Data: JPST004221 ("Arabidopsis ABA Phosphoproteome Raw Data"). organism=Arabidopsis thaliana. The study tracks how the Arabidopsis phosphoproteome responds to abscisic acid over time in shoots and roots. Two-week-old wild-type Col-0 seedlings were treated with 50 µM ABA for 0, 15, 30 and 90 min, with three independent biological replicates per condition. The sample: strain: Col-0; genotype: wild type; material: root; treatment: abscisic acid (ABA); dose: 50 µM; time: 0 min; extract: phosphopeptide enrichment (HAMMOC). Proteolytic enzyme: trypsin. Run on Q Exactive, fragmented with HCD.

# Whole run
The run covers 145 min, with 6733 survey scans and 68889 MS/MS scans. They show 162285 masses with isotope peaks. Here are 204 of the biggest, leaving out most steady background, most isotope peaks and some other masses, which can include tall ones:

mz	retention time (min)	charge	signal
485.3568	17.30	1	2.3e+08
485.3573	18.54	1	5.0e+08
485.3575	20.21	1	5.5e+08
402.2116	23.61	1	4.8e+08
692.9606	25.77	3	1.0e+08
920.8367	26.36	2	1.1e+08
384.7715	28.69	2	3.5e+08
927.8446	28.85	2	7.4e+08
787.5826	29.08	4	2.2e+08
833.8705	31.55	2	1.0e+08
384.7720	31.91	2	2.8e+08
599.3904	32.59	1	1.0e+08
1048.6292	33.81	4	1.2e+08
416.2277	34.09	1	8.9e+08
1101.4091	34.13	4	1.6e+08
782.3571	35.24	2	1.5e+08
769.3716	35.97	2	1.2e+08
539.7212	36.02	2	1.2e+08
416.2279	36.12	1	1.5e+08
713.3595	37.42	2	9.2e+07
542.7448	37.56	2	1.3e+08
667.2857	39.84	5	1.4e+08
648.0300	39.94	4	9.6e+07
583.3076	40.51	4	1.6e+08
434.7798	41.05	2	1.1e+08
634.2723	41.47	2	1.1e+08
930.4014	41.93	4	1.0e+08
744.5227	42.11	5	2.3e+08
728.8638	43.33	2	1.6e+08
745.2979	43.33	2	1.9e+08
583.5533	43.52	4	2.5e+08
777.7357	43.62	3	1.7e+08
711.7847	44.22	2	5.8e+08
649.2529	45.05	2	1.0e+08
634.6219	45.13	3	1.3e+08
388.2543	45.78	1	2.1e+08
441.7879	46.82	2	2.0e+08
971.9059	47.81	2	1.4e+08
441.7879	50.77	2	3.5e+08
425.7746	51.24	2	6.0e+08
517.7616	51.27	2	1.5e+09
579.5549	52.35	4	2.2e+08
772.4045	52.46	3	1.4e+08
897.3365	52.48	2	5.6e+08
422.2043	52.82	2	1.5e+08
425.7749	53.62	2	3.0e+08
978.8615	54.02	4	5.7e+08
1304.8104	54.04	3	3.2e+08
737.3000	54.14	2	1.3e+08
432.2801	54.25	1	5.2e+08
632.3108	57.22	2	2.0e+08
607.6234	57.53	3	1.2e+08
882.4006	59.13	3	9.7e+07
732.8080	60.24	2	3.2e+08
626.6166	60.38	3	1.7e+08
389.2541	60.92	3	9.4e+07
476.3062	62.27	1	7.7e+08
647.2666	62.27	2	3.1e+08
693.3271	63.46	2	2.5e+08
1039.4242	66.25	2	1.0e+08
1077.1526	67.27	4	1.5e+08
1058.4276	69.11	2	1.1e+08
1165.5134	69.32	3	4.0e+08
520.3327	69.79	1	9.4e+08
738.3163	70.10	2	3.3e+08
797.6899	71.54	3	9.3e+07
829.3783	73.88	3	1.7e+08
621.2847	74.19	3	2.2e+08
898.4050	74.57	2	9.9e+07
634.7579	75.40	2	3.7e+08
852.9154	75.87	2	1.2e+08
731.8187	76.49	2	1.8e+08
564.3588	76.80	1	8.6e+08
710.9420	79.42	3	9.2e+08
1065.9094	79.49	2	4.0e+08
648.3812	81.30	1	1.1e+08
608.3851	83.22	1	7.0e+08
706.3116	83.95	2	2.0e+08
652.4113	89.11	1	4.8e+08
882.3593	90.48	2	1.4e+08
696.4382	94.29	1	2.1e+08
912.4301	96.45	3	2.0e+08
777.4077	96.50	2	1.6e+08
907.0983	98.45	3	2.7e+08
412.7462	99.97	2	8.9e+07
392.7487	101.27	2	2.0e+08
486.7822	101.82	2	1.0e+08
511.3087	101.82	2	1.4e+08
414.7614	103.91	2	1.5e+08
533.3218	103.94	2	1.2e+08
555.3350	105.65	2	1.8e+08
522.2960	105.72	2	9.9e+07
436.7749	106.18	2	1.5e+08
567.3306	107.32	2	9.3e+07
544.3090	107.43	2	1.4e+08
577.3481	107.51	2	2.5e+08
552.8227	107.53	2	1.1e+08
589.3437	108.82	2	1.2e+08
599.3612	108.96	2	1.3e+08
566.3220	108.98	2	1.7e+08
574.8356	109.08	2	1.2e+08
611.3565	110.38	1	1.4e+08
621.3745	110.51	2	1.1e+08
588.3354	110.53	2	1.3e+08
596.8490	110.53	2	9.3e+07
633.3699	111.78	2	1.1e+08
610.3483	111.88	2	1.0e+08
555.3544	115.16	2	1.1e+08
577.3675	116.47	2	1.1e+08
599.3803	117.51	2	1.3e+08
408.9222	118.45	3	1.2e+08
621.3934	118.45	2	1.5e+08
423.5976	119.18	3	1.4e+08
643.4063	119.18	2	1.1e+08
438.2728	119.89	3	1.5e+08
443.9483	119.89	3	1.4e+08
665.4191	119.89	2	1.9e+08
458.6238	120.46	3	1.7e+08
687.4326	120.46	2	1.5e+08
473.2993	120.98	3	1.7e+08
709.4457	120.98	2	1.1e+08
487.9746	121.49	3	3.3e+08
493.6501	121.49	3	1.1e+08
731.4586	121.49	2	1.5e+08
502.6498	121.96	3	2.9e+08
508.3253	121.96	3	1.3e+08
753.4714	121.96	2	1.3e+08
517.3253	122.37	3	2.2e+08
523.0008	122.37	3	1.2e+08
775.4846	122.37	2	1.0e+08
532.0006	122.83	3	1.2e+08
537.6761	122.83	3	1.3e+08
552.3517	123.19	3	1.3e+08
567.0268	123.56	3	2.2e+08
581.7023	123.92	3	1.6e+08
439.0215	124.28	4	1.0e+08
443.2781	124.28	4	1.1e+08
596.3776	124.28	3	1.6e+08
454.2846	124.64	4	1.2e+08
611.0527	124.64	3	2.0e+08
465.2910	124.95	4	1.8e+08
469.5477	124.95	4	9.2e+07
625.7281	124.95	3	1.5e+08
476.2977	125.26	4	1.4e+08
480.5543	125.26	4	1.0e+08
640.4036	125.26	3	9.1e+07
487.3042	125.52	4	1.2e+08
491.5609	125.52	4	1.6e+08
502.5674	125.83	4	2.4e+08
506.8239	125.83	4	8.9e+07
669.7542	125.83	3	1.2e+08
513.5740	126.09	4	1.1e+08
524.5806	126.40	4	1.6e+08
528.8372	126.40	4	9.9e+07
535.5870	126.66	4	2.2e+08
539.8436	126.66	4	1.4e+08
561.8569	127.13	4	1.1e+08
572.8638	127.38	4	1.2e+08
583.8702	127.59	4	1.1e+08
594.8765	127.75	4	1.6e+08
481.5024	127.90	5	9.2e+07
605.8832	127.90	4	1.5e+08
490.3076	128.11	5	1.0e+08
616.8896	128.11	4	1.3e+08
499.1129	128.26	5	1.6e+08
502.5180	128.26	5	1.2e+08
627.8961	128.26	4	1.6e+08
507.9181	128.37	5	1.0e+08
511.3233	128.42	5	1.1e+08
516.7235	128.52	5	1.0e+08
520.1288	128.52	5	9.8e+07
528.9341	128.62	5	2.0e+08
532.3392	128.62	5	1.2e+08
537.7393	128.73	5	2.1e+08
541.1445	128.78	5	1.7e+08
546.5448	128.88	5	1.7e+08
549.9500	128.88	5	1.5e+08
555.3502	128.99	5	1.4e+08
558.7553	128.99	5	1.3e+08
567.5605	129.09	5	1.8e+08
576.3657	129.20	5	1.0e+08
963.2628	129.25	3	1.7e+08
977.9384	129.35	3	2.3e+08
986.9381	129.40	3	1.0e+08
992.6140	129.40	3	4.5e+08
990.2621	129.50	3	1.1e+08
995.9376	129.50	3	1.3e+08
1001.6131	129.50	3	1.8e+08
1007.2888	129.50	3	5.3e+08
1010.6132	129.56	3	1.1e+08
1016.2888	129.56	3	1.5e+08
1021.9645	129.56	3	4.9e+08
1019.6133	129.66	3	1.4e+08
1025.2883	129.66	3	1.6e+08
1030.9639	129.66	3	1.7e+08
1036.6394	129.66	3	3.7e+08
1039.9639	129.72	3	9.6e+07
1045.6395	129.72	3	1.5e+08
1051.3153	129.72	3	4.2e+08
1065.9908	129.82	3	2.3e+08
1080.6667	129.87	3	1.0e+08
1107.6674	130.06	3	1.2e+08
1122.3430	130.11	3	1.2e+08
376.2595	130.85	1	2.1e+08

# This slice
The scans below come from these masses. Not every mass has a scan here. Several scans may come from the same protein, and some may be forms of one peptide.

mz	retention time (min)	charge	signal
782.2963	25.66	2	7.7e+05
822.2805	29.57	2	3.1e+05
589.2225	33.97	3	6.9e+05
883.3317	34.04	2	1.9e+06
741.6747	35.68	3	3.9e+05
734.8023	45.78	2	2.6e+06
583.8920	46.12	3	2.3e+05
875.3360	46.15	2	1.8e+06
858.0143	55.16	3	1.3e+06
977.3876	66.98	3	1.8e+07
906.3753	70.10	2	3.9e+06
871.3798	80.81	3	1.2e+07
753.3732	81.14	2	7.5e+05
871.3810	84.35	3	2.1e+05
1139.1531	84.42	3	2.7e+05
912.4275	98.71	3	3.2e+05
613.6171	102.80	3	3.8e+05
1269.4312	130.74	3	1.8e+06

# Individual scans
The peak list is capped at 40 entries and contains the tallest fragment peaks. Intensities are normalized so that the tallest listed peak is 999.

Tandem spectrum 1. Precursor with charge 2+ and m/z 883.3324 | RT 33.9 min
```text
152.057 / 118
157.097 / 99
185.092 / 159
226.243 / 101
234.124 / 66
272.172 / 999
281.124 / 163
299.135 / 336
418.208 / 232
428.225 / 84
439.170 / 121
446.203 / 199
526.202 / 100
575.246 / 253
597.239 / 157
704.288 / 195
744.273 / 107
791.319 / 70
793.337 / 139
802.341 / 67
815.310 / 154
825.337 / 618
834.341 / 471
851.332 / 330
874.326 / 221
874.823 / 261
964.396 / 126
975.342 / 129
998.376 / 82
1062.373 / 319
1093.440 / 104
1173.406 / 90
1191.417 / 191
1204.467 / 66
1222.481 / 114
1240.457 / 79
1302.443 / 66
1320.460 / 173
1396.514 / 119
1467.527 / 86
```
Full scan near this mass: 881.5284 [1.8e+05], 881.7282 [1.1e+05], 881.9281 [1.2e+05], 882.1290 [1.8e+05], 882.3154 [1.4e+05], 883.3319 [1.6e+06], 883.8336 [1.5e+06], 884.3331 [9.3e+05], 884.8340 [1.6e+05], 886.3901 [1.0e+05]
Peaks accounted for:
y2 +PR: 272.172
y3 +S[Phospho]: 439.170
y4 +S: 526.202
y5 +A: 597.239
y6 +M[Oxidation]: 744.273
y7 +A: 815.310
y8 +C[Carbamidomethyl]: 975.342
y9 +S: 1062.373
y10 +E: 1191.417
y11 +E: 1320.460
y12 +F: 1467.527
b2 +PS: 185.092
b3 +N: 299.135
b4 +F: 446.203
b5 +E: 575.246
b6 +E: 704.288
b7 +S: 791.319
b11: 1240.457
y4-H3PO4: 428.225
y9-H3PO4: 964.396
y9-CH4SO: 998.376
y10-H3PO4: 1093.440
y10-H2O: 1173.406
y11-H3PO4: 1222.481
y11-H2O: 1302.443
b3-H2O: 281.124
b13-H3PO4: 1396.514
a2: 157.097
a4: 418.208
p-H3PO4^2: 834.341
p-CH4SO^2: 851.332
p-H2O^2: 874.326
p-NH3^2: 874.823
Leading candidate: PSNFEESC[Carbamidomethyl]AM[Oxidation]ASS[Phospho]PR (98%)
From: Auxin efflux carrier component 7 (PIN7, Q940Y5)

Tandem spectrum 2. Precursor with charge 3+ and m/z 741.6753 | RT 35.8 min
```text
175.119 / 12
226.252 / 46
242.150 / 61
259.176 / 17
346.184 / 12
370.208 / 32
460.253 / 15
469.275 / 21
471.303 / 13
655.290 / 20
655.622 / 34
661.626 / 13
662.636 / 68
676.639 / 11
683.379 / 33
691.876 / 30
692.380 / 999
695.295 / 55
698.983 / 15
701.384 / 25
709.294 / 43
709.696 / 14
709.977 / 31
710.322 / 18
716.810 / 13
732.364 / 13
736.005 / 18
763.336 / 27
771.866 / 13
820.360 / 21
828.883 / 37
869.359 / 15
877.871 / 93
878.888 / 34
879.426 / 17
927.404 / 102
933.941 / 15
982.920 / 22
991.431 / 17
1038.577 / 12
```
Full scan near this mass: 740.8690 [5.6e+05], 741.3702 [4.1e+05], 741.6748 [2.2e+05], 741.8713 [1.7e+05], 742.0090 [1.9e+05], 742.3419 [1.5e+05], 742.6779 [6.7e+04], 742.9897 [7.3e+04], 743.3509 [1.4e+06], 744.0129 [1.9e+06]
Peaks accounted for:
y5: 460.253
y9: 927.404
y15^2: 763.336
y16^2 +N: 820.360
y17^2 +D: 877.871
y19^2 +QV: 991.431
y20^3 +L: 698.983
b3 +AGL: 242.150
b4 +Q: 370.208
b5 +V: 469.275
y17-H3PO4^2: 828.883
y17-NH3^2: 869.359
y19-NH3^2: 982.920
b15-H2O^2: 732.364
p-NH3^3: 736.005
Leading candidate: AGLQVDNGANEQVGKS[Phospho]DQGGAK (90%)
From: Auxin efflux carrier component 7 (PIN7, Q940Y5)

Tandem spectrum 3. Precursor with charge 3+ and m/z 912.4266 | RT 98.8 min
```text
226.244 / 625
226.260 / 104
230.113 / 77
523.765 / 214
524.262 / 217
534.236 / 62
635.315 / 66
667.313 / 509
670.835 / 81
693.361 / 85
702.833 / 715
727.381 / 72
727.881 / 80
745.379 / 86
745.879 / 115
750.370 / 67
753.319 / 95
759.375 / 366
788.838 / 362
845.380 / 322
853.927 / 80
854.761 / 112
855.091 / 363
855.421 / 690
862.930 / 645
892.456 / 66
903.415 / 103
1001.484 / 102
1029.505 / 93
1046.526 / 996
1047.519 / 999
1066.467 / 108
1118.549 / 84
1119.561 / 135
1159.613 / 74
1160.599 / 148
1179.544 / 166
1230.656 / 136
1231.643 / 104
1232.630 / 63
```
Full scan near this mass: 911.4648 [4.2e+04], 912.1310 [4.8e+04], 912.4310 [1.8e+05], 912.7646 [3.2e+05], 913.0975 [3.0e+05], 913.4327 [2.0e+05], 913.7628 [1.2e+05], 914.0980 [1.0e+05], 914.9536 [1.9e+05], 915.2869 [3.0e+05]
Peaks accounted for: no ion series assigned
Leading candidate: unassigned

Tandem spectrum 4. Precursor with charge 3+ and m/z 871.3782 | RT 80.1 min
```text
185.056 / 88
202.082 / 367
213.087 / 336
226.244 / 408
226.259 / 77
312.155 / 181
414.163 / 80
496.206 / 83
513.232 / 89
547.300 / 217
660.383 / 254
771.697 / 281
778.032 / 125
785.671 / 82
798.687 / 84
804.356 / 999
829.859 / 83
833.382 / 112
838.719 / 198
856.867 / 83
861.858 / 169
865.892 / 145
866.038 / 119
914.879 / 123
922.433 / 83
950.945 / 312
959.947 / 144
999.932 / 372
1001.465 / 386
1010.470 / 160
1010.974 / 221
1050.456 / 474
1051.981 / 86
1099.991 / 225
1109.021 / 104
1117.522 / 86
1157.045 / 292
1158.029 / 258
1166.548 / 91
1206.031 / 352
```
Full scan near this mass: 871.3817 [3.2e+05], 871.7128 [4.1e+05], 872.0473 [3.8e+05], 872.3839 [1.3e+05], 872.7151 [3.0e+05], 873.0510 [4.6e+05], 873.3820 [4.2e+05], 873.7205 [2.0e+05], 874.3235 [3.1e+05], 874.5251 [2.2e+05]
Peaks accounted for:
y4: 547.300
y5 +L: 660.383
y15^2: 914.879
y17^2 +GL: 999.932
y18^2 +T: 1050.456
y19^2 +V: 1099.991
y21^2 +PD: 1206.031
y21^3: 804.356
b2 +SN: 202.082
b4 +PD: 414.163
b5 +V: 513.232
y15-H3PO4^2: 865.892
y16-H3PO4^2: 922.433
y17-H3PO4^2: 950.945
y18-H3PO4^2: 1001.465
y21-H3PO4^2: 1157.045
b2-NH3: 185.056
b5-NH3: 496.206
p-H3PO4^3: 838.719
int(PD): 213.087
int(PDV): 312.155
Leading candidate: SNPDVTGLDEEGRGES[Phospho]NDLPQFR (90%)
From: Serine/threonine-protein kinase BSK8 (BSK8, Q9FHD7)

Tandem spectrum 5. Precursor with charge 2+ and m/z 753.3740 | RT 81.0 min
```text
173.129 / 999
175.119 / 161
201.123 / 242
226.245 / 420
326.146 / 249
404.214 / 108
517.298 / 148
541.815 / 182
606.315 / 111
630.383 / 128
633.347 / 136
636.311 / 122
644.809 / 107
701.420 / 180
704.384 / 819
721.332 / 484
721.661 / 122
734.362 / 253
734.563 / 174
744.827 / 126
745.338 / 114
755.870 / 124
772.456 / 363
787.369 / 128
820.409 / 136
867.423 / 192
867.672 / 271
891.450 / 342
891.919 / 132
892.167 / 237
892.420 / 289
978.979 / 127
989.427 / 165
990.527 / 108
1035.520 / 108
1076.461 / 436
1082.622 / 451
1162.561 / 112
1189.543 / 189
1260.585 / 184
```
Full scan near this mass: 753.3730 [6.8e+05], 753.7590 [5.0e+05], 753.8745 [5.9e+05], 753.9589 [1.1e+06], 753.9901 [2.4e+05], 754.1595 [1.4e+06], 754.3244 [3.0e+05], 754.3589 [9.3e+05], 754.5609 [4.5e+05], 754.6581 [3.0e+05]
Peaks accounted for:
y3 +EQK: 404.214
y4 +I: 517.298
y5 +L: 630.383
y6 +A: 701.420
y7 +A: 772.456
y10 +PNV: 1082.622
y10^2: 541.815
y12-H3PO4^2: 633.347
b4-H3PO4: 326.146
b7-H3PO4: 636.311
p-H3PO4^2: 704.384
Leading candidate: AAS[Phospho]NPNVAALIEQK (99%)
From: Dentin sialophosphoprotein-like protein (At5g07940, Q9FF08)

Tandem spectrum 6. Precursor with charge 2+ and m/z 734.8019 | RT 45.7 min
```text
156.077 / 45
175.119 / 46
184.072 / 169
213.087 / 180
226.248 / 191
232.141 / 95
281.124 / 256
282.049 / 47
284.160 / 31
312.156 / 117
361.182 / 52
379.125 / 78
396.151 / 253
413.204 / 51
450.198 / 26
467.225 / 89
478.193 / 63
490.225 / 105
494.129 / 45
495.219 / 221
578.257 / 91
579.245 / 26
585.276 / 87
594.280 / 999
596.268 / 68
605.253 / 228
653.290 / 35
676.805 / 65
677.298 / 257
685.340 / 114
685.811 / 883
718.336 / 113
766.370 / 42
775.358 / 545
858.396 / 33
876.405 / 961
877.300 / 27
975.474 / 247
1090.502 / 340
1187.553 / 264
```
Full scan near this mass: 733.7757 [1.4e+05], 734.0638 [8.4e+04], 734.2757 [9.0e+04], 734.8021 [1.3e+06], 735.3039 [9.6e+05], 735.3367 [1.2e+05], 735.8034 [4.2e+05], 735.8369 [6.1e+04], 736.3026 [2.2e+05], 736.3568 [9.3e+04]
Peaks accounted for:
y1 +R: 175.119
y2 +G: 232.141
y3 +E: 361.182
y4 +E: 490.225
y5 +D: 605.253
y6 +L: 718.336
y7 +G: 775.358
y8 +T: 876.405
y9 +V: 975.474
y10 +D: 1090.502
y11 +P: 1187.553
y11^2: 594.280
b2 +S[Phospho]N: 282.049
b4 +PD: 494.129
y8-H2O: 858.396
y11-H2O^2: 585.276
b2-H3PO4: 184.072
b3-H3PO4: 281.124
b4-H3PO4: 396.151
b5-H3PO4: 495.219
b6-H3PO4: 596.268
b7-H3PO4: 653.290
b8-H3PO4: 766.370
p-H3PO4^2: 685.811
int(PD): 213.087
int(PDV): 312.156
int(PDVT): 413.204
Leading candidate: S[Phospho]NPDVTGLDEEGR (99%)
From: Serine/threonine-protein kinase BSK8 (BSK8, Q9FHD7)

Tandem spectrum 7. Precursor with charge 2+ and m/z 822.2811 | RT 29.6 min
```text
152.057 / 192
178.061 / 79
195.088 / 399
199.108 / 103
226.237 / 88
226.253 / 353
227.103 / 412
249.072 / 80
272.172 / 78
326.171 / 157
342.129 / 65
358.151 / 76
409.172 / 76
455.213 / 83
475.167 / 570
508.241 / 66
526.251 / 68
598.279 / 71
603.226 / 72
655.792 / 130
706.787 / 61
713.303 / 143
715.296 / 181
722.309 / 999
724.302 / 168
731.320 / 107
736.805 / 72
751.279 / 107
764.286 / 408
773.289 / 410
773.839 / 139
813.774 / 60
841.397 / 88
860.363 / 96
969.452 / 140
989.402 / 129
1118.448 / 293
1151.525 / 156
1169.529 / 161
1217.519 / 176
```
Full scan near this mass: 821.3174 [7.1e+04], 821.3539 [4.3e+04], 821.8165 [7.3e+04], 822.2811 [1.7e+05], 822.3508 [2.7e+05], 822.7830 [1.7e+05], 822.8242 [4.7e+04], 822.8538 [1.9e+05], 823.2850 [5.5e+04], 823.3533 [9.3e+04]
Peaks accounted for:
y4: 603.226
b2 +GH: 195.088
b3 +Y: 358.151
p-H3PO4^2: 773.289
p-NH3^2: 813.774
Leading candidate: GHYDDNS[Phospho]ATS[Phospho]FNR (50%); GHYDDNSAT[Phospho]S[Phospho]FNR (35%); GHYDDNS[Phospho]AT[Phospho]SFNR (5%)
From: Auxin response factor 7 (ARF7, P93022)

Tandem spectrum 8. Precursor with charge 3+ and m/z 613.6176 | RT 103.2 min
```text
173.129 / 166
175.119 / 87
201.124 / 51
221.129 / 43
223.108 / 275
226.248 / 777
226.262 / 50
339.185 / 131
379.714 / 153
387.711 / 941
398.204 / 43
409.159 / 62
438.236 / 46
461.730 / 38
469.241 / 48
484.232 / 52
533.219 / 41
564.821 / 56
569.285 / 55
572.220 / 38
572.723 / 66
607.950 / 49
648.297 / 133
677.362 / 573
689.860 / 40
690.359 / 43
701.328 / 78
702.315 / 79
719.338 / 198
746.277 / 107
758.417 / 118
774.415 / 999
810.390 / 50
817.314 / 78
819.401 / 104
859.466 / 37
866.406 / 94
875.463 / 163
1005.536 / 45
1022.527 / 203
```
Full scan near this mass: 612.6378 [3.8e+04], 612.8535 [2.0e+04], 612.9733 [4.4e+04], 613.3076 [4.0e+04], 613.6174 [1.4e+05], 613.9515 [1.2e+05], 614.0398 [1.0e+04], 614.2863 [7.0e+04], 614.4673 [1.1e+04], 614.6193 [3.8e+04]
Peaks accounted for:
y1 +R: 175.119
y5: 677.362
y5^2: 339.185
y6 +P: 774.415
y6^2: 387.711
y7 +T: 875.463
y7^2: 438.236
y8 +F: 1022.527
b6: 746.277
b7 +A: 817.314
b6-H3PO4: 648.297
b7-H3PO4: 719.338
b8-H3PO4: 866.406
Leading candidate: S[Phospho]YSTNLAFTPPEYLR (55%); SYS[Phospho]TNLAFTPPEYLR (25%); SYST[Phospho]NLAFTPPEYLR (10%)
From: Serine/threonine-protein kinase BSK8 (BSK8, Q9FHD7) (or a close relative)

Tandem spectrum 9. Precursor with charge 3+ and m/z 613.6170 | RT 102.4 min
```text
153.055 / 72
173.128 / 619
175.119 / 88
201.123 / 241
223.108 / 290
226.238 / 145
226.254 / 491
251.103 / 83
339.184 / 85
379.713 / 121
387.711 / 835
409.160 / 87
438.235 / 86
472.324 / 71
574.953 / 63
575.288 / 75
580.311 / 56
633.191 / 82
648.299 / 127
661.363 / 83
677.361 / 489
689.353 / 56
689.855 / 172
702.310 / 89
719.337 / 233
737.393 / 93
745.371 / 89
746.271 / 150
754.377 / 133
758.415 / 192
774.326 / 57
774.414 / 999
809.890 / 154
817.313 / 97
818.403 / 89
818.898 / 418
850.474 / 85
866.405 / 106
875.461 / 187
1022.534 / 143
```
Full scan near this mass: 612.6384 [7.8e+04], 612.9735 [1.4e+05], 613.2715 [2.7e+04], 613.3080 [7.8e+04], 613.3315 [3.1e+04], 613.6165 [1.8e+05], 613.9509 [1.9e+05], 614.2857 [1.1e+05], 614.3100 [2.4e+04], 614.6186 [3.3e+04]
Peaks accounted for:
y1 +R: 175.119
y4 +EYL: 580.311
y5 +P: 677.361
y5^2: 339.184
y6 +P: 774.414
y6^2: 387.711
y7 +T: 875.461
y7^2: 438.235
y8 +F: 1022.534
b2 +SY: 251.103
b5 +S[Phospho]TN: 633.191
b6 +L: 746.271
b7 +A: 817.313
b6-H3PO4: 648.299
b7-H3PO4: 719.337
b8-H3PO4: 866.405
a2: 223.108
Leading candidate: SYS[Phospho]TNLAFTPPEYLR (65%); SYST[Phospho]NLAFTPPEYLR (20%); S[Phospho]YSTNLAFTPPEYLR (10%)
From: Serine/threonine-protein kinase BSK8 (BSK8, Q9FHD7) (or a close relative)

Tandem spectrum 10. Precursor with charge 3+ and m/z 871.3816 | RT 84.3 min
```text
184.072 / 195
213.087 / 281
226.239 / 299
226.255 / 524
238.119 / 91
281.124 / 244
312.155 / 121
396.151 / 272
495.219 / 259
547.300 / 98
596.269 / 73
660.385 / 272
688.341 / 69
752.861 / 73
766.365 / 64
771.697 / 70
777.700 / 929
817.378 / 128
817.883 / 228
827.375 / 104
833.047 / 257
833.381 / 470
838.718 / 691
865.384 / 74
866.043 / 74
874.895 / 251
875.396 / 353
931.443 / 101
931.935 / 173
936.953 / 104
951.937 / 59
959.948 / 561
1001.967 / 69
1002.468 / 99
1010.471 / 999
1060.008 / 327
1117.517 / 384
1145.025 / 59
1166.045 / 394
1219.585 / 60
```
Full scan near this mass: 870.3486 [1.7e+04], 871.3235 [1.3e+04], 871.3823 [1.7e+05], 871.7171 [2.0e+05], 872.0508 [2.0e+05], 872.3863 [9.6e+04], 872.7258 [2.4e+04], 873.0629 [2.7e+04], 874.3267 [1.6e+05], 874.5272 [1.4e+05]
Peaks accounted for:
y4: 547.300
y5 +L: 660.385
y12^2: 688.341
y13^2 +E: 752.861
y14^2 +E: 817.378
y15^2 +D: 874.895
y16^2 +L: 931.443
y17^2 +G: 959.948
y18^2 +T: 1010.471
y19^2 +V: 1060.008
y20^2 +D: 1117.517
y21^2 +P: 1166.045
y21^3: 777.700
y18-NH3^2: 1001.967
b2-H3PO4: 184.072
b3-H3PO4: 281.124
b4-H3PO4: 396.151
b5-H3PO4: 495.219
b6-H3PO4: 596.269
p-H3PO4^3: 838.718
p-H2O^3: 865.384
int(PD): 213.087
int(PDV): 312.155
y14^2+i: 817.883
y15^2+i: 875.396
y18-NH3^2+i: 1002.468
Leading candidate: S[Phospho]NPDVTGLDEEGRGESNDLPQFR (99%)
From: Serine/threonine-protein kinase BSK8 (BSK8, Q9FHD7)

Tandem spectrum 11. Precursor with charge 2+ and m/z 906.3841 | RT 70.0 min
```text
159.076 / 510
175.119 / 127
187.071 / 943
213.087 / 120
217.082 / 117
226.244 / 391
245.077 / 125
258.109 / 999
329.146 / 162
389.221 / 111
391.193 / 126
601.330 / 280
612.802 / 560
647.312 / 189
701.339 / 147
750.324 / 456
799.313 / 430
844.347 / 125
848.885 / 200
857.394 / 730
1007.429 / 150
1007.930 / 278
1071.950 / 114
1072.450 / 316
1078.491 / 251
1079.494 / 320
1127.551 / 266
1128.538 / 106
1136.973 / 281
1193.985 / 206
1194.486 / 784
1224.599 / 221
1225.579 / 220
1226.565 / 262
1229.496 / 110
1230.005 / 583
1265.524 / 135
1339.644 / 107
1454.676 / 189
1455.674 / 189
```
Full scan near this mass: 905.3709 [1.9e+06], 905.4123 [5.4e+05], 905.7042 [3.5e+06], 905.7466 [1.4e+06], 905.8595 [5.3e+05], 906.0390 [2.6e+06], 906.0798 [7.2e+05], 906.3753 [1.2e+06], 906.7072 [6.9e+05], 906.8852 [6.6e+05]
Peaks accounted for:
y1 +R: 175.119
y3 +SE: 391.193
y5 +PL: 601.330
y10: 1127.551
y11 +P: 1224.599
y11^2: 612.802
b2 +SE: 217.082
y12-H3PO4^2: 647.312
p-H3PO4^2: 857.394
Leading candidate: SEGFS[Phospho]PPNNSNPLSER (90%)
From: Dentin sialophosphoprotein-like protein (At5g07940, Q9FF08)

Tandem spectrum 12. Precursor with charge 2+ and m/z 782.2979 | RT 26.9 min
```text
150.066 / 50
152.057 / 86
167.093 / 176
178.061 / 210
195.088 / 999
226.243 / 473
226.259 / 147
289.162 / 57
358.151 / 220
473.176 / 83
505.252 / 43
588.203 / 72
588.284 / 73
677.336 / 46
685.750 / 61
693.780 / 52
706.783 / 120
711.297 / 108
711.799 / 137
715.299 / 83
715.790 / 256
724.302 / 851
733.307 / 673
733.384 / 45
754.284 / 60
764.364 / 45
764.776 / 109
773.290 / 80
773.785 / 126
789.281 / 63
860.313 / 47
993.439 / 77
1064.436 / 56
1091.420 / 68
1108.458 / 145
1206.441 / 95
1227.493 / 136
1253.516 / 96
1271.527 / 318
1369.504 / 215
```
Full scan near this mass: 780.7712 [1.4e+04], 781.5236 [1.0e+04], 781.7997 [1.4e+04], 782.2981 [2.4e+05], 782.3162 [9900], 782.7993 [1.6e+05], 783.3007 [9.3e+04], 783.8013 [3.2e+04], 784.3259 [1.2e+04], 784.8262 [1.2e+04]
Peaks accounted for:
y2 +NR: 289.162
y9: 1091.420
y10 +D: 1206.441
y11 +Y: 1369.504
b2 +GH: 195.088
b3 +Y: 358.151
b4 +D: 473.176
b5 +D: 588.203
b7 +NS: 789.281
b8 +A: 860.313
y4-H3PO4: 505.252
y6-H3PO4: 677.336
y7-H3PO4: 764.364
y9-H3PO4: 993.439
y10-H3PO4: 1108.458
y11-H3PO4: 1271.527
a2: 167.093
p-H3PO4^2: 733.307
p-H2O^2: 773.290
p-NH3^2: 773.785
Leading candidate: GHYDDNSATS[Phospho]FNR (90%); GHYDDNSAT[Phospho]SFNR (5%)
From: Auxin response factor 7 (ARF7, P93022)

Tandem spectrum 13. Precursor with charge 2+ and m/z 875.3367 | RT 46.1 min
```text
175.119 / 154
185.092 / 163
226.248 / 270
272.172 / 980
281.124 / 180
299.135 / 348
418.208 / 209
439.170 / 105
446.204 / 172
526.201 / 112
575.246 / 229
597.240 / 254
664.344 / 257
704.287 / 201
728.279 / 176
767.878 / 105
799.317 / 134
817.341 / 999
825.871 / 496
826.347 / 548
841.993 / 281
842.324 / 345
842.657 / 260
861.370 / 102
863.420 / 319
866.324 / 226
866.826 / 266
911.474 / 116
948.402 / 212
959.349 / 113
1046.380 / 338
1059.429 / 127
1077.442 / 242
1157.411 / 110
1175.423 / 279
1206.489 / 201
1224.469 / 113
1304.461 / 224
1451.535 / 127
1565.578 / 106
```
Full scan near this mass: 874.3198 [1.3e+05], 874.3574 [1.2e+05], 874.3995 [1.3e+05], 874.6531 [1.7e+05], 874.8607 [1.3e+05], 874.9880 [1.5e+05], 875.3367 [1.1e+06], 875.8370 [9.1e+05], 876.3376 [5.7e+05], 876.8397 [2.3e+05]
Relative to scan 1, the neutral mass is about 15.99 Da lighter. Recurring here: that scan's b3, b4, b5, b6, y2, y3, y4 and y5. Shifted by that mass: scan 1's b11 to 1224.469, y6 to 728.279, y7 to 799.317, y8 to 959.349, y9 to 1046.380.
Peaks accounted for:
y1 +R: 175.119
y2 +P: 272.172
y3 +S[Phospho]: 439.170
y4 +S: 526.201
y5 +A: 597.240
y6 +M: 728.279
y7 +A: 799.317
y8 +C[Carbamidomethyl]: 959.349
y9 +S: 1046.380
y10 +E: 1175.423
y11 +E: 1304.461
y12 +F: 1451.535
y13 +N: 1565.578
b2 +PS: 185.092
b3 +N: 299.135
b4 +F: 446.204
b5 +E: 575.246
b6 +E: 704.287
b11: 1224.469
y8-H3PO4: 861.370
y9-H3PO4: 948.402
y10-H3PO4: 1077.442
y10-H2O: 1157.411
y11-H3PO4: 1206.489
b3-H2O: 281.124
a4: 418.208
p-H3PO4^2: 826.347
p-H2O^2: 866.324
p-NH3^2: 866.826
Leading candidate: PSNFEESC[Carbamidomethyl]AMASS[Phospho]PR (99%)
From: Auxin efflux carrier component 7 (PIN7, Q940Y5)

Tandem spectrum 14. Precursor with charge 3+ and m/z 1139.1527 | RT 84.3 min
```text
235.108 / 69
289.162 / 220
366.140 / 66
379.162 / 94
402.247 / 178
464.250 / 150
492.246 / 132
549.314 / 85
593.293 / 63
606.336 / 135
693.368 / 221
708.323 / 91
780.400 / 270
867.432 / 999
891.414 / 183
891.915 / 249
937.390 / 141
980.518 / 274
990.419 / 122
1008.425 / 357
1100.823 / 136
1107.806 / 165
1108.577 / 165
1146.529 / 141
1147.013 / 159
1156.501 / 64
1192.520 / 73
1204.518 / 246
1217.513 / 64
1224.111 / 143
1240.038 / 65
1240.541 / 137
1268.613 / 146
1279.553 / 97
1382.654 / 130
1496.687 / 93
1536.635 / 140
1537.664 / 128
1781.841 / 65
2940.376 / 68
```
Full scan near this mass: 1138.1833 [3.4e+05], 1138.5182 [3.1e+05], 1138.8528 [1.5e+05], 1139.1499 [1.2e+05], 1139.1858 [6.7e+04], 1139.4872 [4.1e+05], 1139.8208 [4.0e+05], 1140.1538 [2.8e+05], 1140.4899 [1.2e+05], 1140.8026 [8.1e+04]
Peaks accounted for:
y2 +NR: 289.162
y3 +L: 402.247
y4 +F: 549.314
y5 +G: 606.336
y6 +S: 693.368
y7 +S: 780.400
y8 +S: 867.432
y9 +I: 980.518
y10 +Q: 1108.577
y11 +C[Carbamidomethyl]: 1268.613
y12 +N: 1382.654
y13 +N: 1496.687
y16 +PST: 1781.841
y16^2: 891.414
y22^2: 1204.518
y23^2 +A: 1240.038
b2 +AY: 235.108
b4 +SG: 379.162
b5 +I: 492.246
b6 +T: 593.293
b7 +D: 708.323
b10 +GGD: 937.390
b11 +A: 1008.425
b13 +PS: 1192.520
b14 +S: 1279.553
b11-H2O: 990.419
b17-H3PO4: 1536.635
a5: 464.250
y16^2+i: 891.915
y23^2+i: 1240.541
Leading candidate: AYSGITDGGDAPSSSTS[Phospho]PSTNNC[Carbamidomethyl]QISSSGFLNR (65%); AYSGITDGGDAPSSS[Phospho]TSPSTNNC[Carbamidomethyl]QISSSGFLNR (20%); AYSGITDGGDAPSSST[Phospho]SPSTNNC[Carbamidomethyl]QISSSGFLNR (10%); AYSGITDGGDAPSS[Phospho]STSPSTNNC[Carbamidomethyl]QISSSGFLNR (5%)
From: Auxin response factor 7 (ARF7, P93022)

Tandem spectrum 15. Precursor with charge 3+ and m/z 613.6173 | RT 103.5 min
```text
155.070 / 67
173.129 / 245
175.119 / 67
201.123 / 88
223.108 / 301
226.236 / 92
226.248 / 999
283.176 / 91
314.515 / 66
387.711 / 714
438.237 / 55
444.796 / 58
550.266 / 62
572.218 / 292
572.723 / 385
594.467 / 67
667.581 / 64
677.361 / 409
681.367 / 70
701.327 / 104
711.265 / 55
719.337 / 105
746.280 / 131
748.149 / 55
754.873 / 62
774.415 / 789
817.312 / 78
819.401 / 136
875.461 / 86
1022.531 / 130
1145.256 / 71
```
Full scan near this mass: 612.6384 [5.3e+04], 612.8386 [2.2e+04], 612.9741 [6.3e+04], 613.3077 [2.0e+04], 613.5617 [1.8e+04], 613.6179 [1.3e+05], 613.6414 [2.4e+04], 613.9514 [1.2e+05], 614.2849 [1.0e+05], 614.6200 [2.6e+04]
Peaks accounted for:
y1 +R: 175.119
y5: 677.361
y6 +P: 774.415
y6^2: 387.711
y7 +T: 875.461
y7^2: 438.237
y8 +F: 1022.531
b6: 746.280
b7 +A: 817.312
b7-H3PO4: 719.337
Leading candidate: S[Phospho]YSTNLAFTPPEYLR (50%); SYS[Phospho]TNLAFTPPEYLR (25%); SYST[Phospho]NLAFTPPEYLR (10%); something unlisted (15%)
From: Serine/threonine-protein kinase BSK8 (BSK8, Q9FHD7) (or a close relative)

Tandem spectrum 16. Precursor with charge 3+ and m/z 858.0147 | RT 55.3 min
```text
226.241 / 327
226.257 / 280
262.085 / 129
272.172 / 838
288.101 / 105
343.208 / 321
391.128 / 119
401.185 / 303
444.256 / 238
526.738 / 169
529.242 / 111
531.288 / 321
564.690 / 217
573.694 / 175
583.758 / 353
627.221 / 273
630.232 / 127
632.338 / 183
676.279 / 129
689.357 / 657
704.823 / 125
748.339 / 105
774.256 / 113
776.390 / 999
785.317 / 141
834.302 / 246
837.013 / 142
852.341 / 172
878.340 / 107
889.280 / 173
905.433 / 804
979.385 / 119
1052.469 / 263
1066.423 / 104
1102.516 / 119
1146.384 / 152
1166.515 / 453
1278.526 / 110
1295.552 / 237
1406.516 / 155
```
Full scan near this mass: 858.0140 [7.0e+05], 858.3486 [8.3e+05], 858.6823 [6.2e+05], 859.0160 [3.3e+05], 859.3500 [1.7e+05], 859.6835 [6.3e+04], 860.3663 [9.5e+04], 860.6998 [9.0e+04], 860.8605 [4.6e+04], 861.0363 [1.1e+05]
Peaks accounted for:
y7: 776.390
y8 +E: 905.433
y9^2 +M[Oxidation]: 526.738
b10: 1052.469
b15^2: 834.302
b15-H3PO4^2: 785.317
p-NH3^3: 852.341
Leading candidate: GEYSGVKTTEDS[Phospho]GEM[Oxidation]EVEMGNVK (20%); GEYS[Phospho]GVKTTEDSGEM[Oxidation]EVEMGNVK (15%); GEY[Phospho]SGVKTTEDSGEM[Oxidation]EVEMGNVK (5%); something unlisted (60%)
From: Probable purine permease 4 (PUP4, Q9SY29), if the peptide is right

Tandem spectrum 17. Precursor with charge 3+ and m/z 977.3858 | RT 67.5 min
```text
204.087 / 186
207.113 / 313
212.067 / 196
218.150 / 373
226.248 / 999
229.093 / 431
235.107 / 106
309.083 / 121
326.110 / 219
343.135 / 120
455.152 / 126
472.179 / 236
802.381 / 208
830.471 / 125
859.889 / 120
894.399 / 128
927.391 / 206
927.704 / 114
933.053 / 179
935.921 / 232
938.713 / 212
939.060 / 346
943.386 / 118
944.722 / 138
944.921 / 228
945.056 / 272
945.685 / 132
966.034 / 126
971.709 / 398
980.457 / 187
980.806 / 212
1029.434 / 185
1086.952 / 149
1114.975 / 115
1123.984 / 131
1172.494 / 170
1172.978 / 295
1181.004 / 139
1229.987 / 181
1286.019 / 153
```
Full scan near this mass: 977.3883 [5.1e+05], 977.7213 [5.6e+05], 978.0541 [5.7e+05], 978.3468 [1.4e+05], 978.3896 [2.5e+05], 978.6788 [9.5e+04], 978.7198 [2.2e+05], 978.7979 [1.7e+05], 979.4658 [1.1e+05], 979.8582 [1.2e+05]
Peaks accounted for:
y2 +AK: 218.150
y7: 830.471
y14^2: 802.381
y15^2 +D: 859.889
y16^2 +S[Phospho]: 943.386
y18^2 +AT: 1029.434
y19^2 +D: 1086.952
y21^2 +GD: 1172.978
y22^2 +N: 1229.987
b2 +NN: 229.093
b3 +N: 343.135
b4 +E: 472.179
y16-H3PO4^2: 894.399
y17-H3PO4^2: 944.921
y18-H3PO4^2: 980.457
y21-H3PO4^2: 1123.984
y22-H3PO4^2: 1181.004
y23-NH3^2: 1286.019
b2-NH3: 212.067
b3-NH3: 326.110
b4-NH3: 455.152
p-H3PO4^3: 944.722
p-NH3^3: 971.709
p-H3PO4^3+i: 945.056
Leading candidate: NNNENGDDATS[Phospho]DGEEDLDDLRVDEAK (90%)
From: Pre-mRNA-splicing factor SLU7-B (SMP2, O23174)

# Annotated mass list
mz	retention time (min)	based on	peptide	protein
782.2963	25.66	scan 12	GHYDDNSATS[Phospho]FNR (site uncertain)	ARF7
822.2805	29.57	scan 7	GHYDDNS[Phospho]ATS[Phospho]FNR (site uncertain)	ARF7
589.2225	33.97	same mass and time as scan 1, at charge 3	PSNFEESC[Carbamidomethyl]AM[Oxidation]ASS[Phospho]PR	PIN7
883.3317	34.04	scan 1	PSNFEESC[Carbamidomethyl]AM[Oxidation]ASS[Phospho]PR	PIN7
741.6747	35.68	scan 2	AGLQVDNGANEQVGKS[Phospho]DQGGAK	PIN7
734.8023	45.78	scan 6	S[Phospho]NPDVTGLDEEGR	BSK8
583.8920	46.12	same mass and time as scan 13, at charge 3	PSNFEESC[Carbamidomethyl]AMASS[Phospho]PR	PIN7
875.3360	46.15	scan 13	PSNFEESC[Carbamidomethyl]AMASS[Phospho]PR	PIN7
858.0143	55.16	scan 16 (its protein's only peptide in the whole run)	GEYSGVKTTEDS[Phospho]GEM[Oxidation]EVEMGNVK (only a guess)	PUP4, if the peptide is right (rests on one peptide)
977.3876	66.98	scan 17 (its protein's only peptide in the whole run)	NNNENGDDATS[Phospho]DGEEDLDDLRVDEAK	SMP2 (rests on one peptide)
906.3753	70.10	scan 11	SEGFS[Phospho]PPNNSNPLSER	Dentin sialophosphoprotein-like protein (Q9FF08)
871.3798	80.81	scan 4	SNPDVTGLDEEGRGES[Phospho]NDLPQFR	BSK8
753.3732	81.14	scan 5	AAS[Phospho]NPNVAALIEQK	Dentin sialophosphoprotein-like protein (Q9FF08)
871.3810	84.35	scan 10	S[Phospho]NPDVTGLDEEGRGESNDLPQFR	BSK8
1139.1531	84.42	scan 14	AYSGITDGGDAPSSSTS[Phospho]PSTNNC[Carbamidomethyl]QISSSGFLNR (site uncertain)	ARF7
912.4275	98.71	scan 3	no label	-
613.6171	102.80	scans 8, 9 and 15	SYS[Phospho]TNLAFTPPEYLR (site uncertain)	BSK8 (or a close relative)
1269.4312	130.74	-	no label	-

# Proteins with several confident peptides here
- Scans 1, 2 and 13: 2 peptides of Auxin efflux carrier component 7 (PIN7, Q940Y5). These scans cover residues 285-299 and 363-384 of its 619 residues.
- Scans 4, 6, 8, 9, 10 and 15: 3 peptides of Serine/threonine-protein kinase BSK8 (BSK8, Q9FHD7). These scans cover residues 20-42 and 211-225 of its 487 residues. 1 of the peptides could also come from a close relative.
- Scans 5 and 11: 2 peptides of Dentin sialophosphoprotein-like protein (At5g07940, Q9FF08). These scans cover residues 601-614 and 1411-1426 of its 1526 residues.
- Scans 7, 12 and 14: 2 peptides of Auxin response factor 7 (ARF7, P93022). These scans cover residues 830-862 and 1152-1164 of its 1164 residues.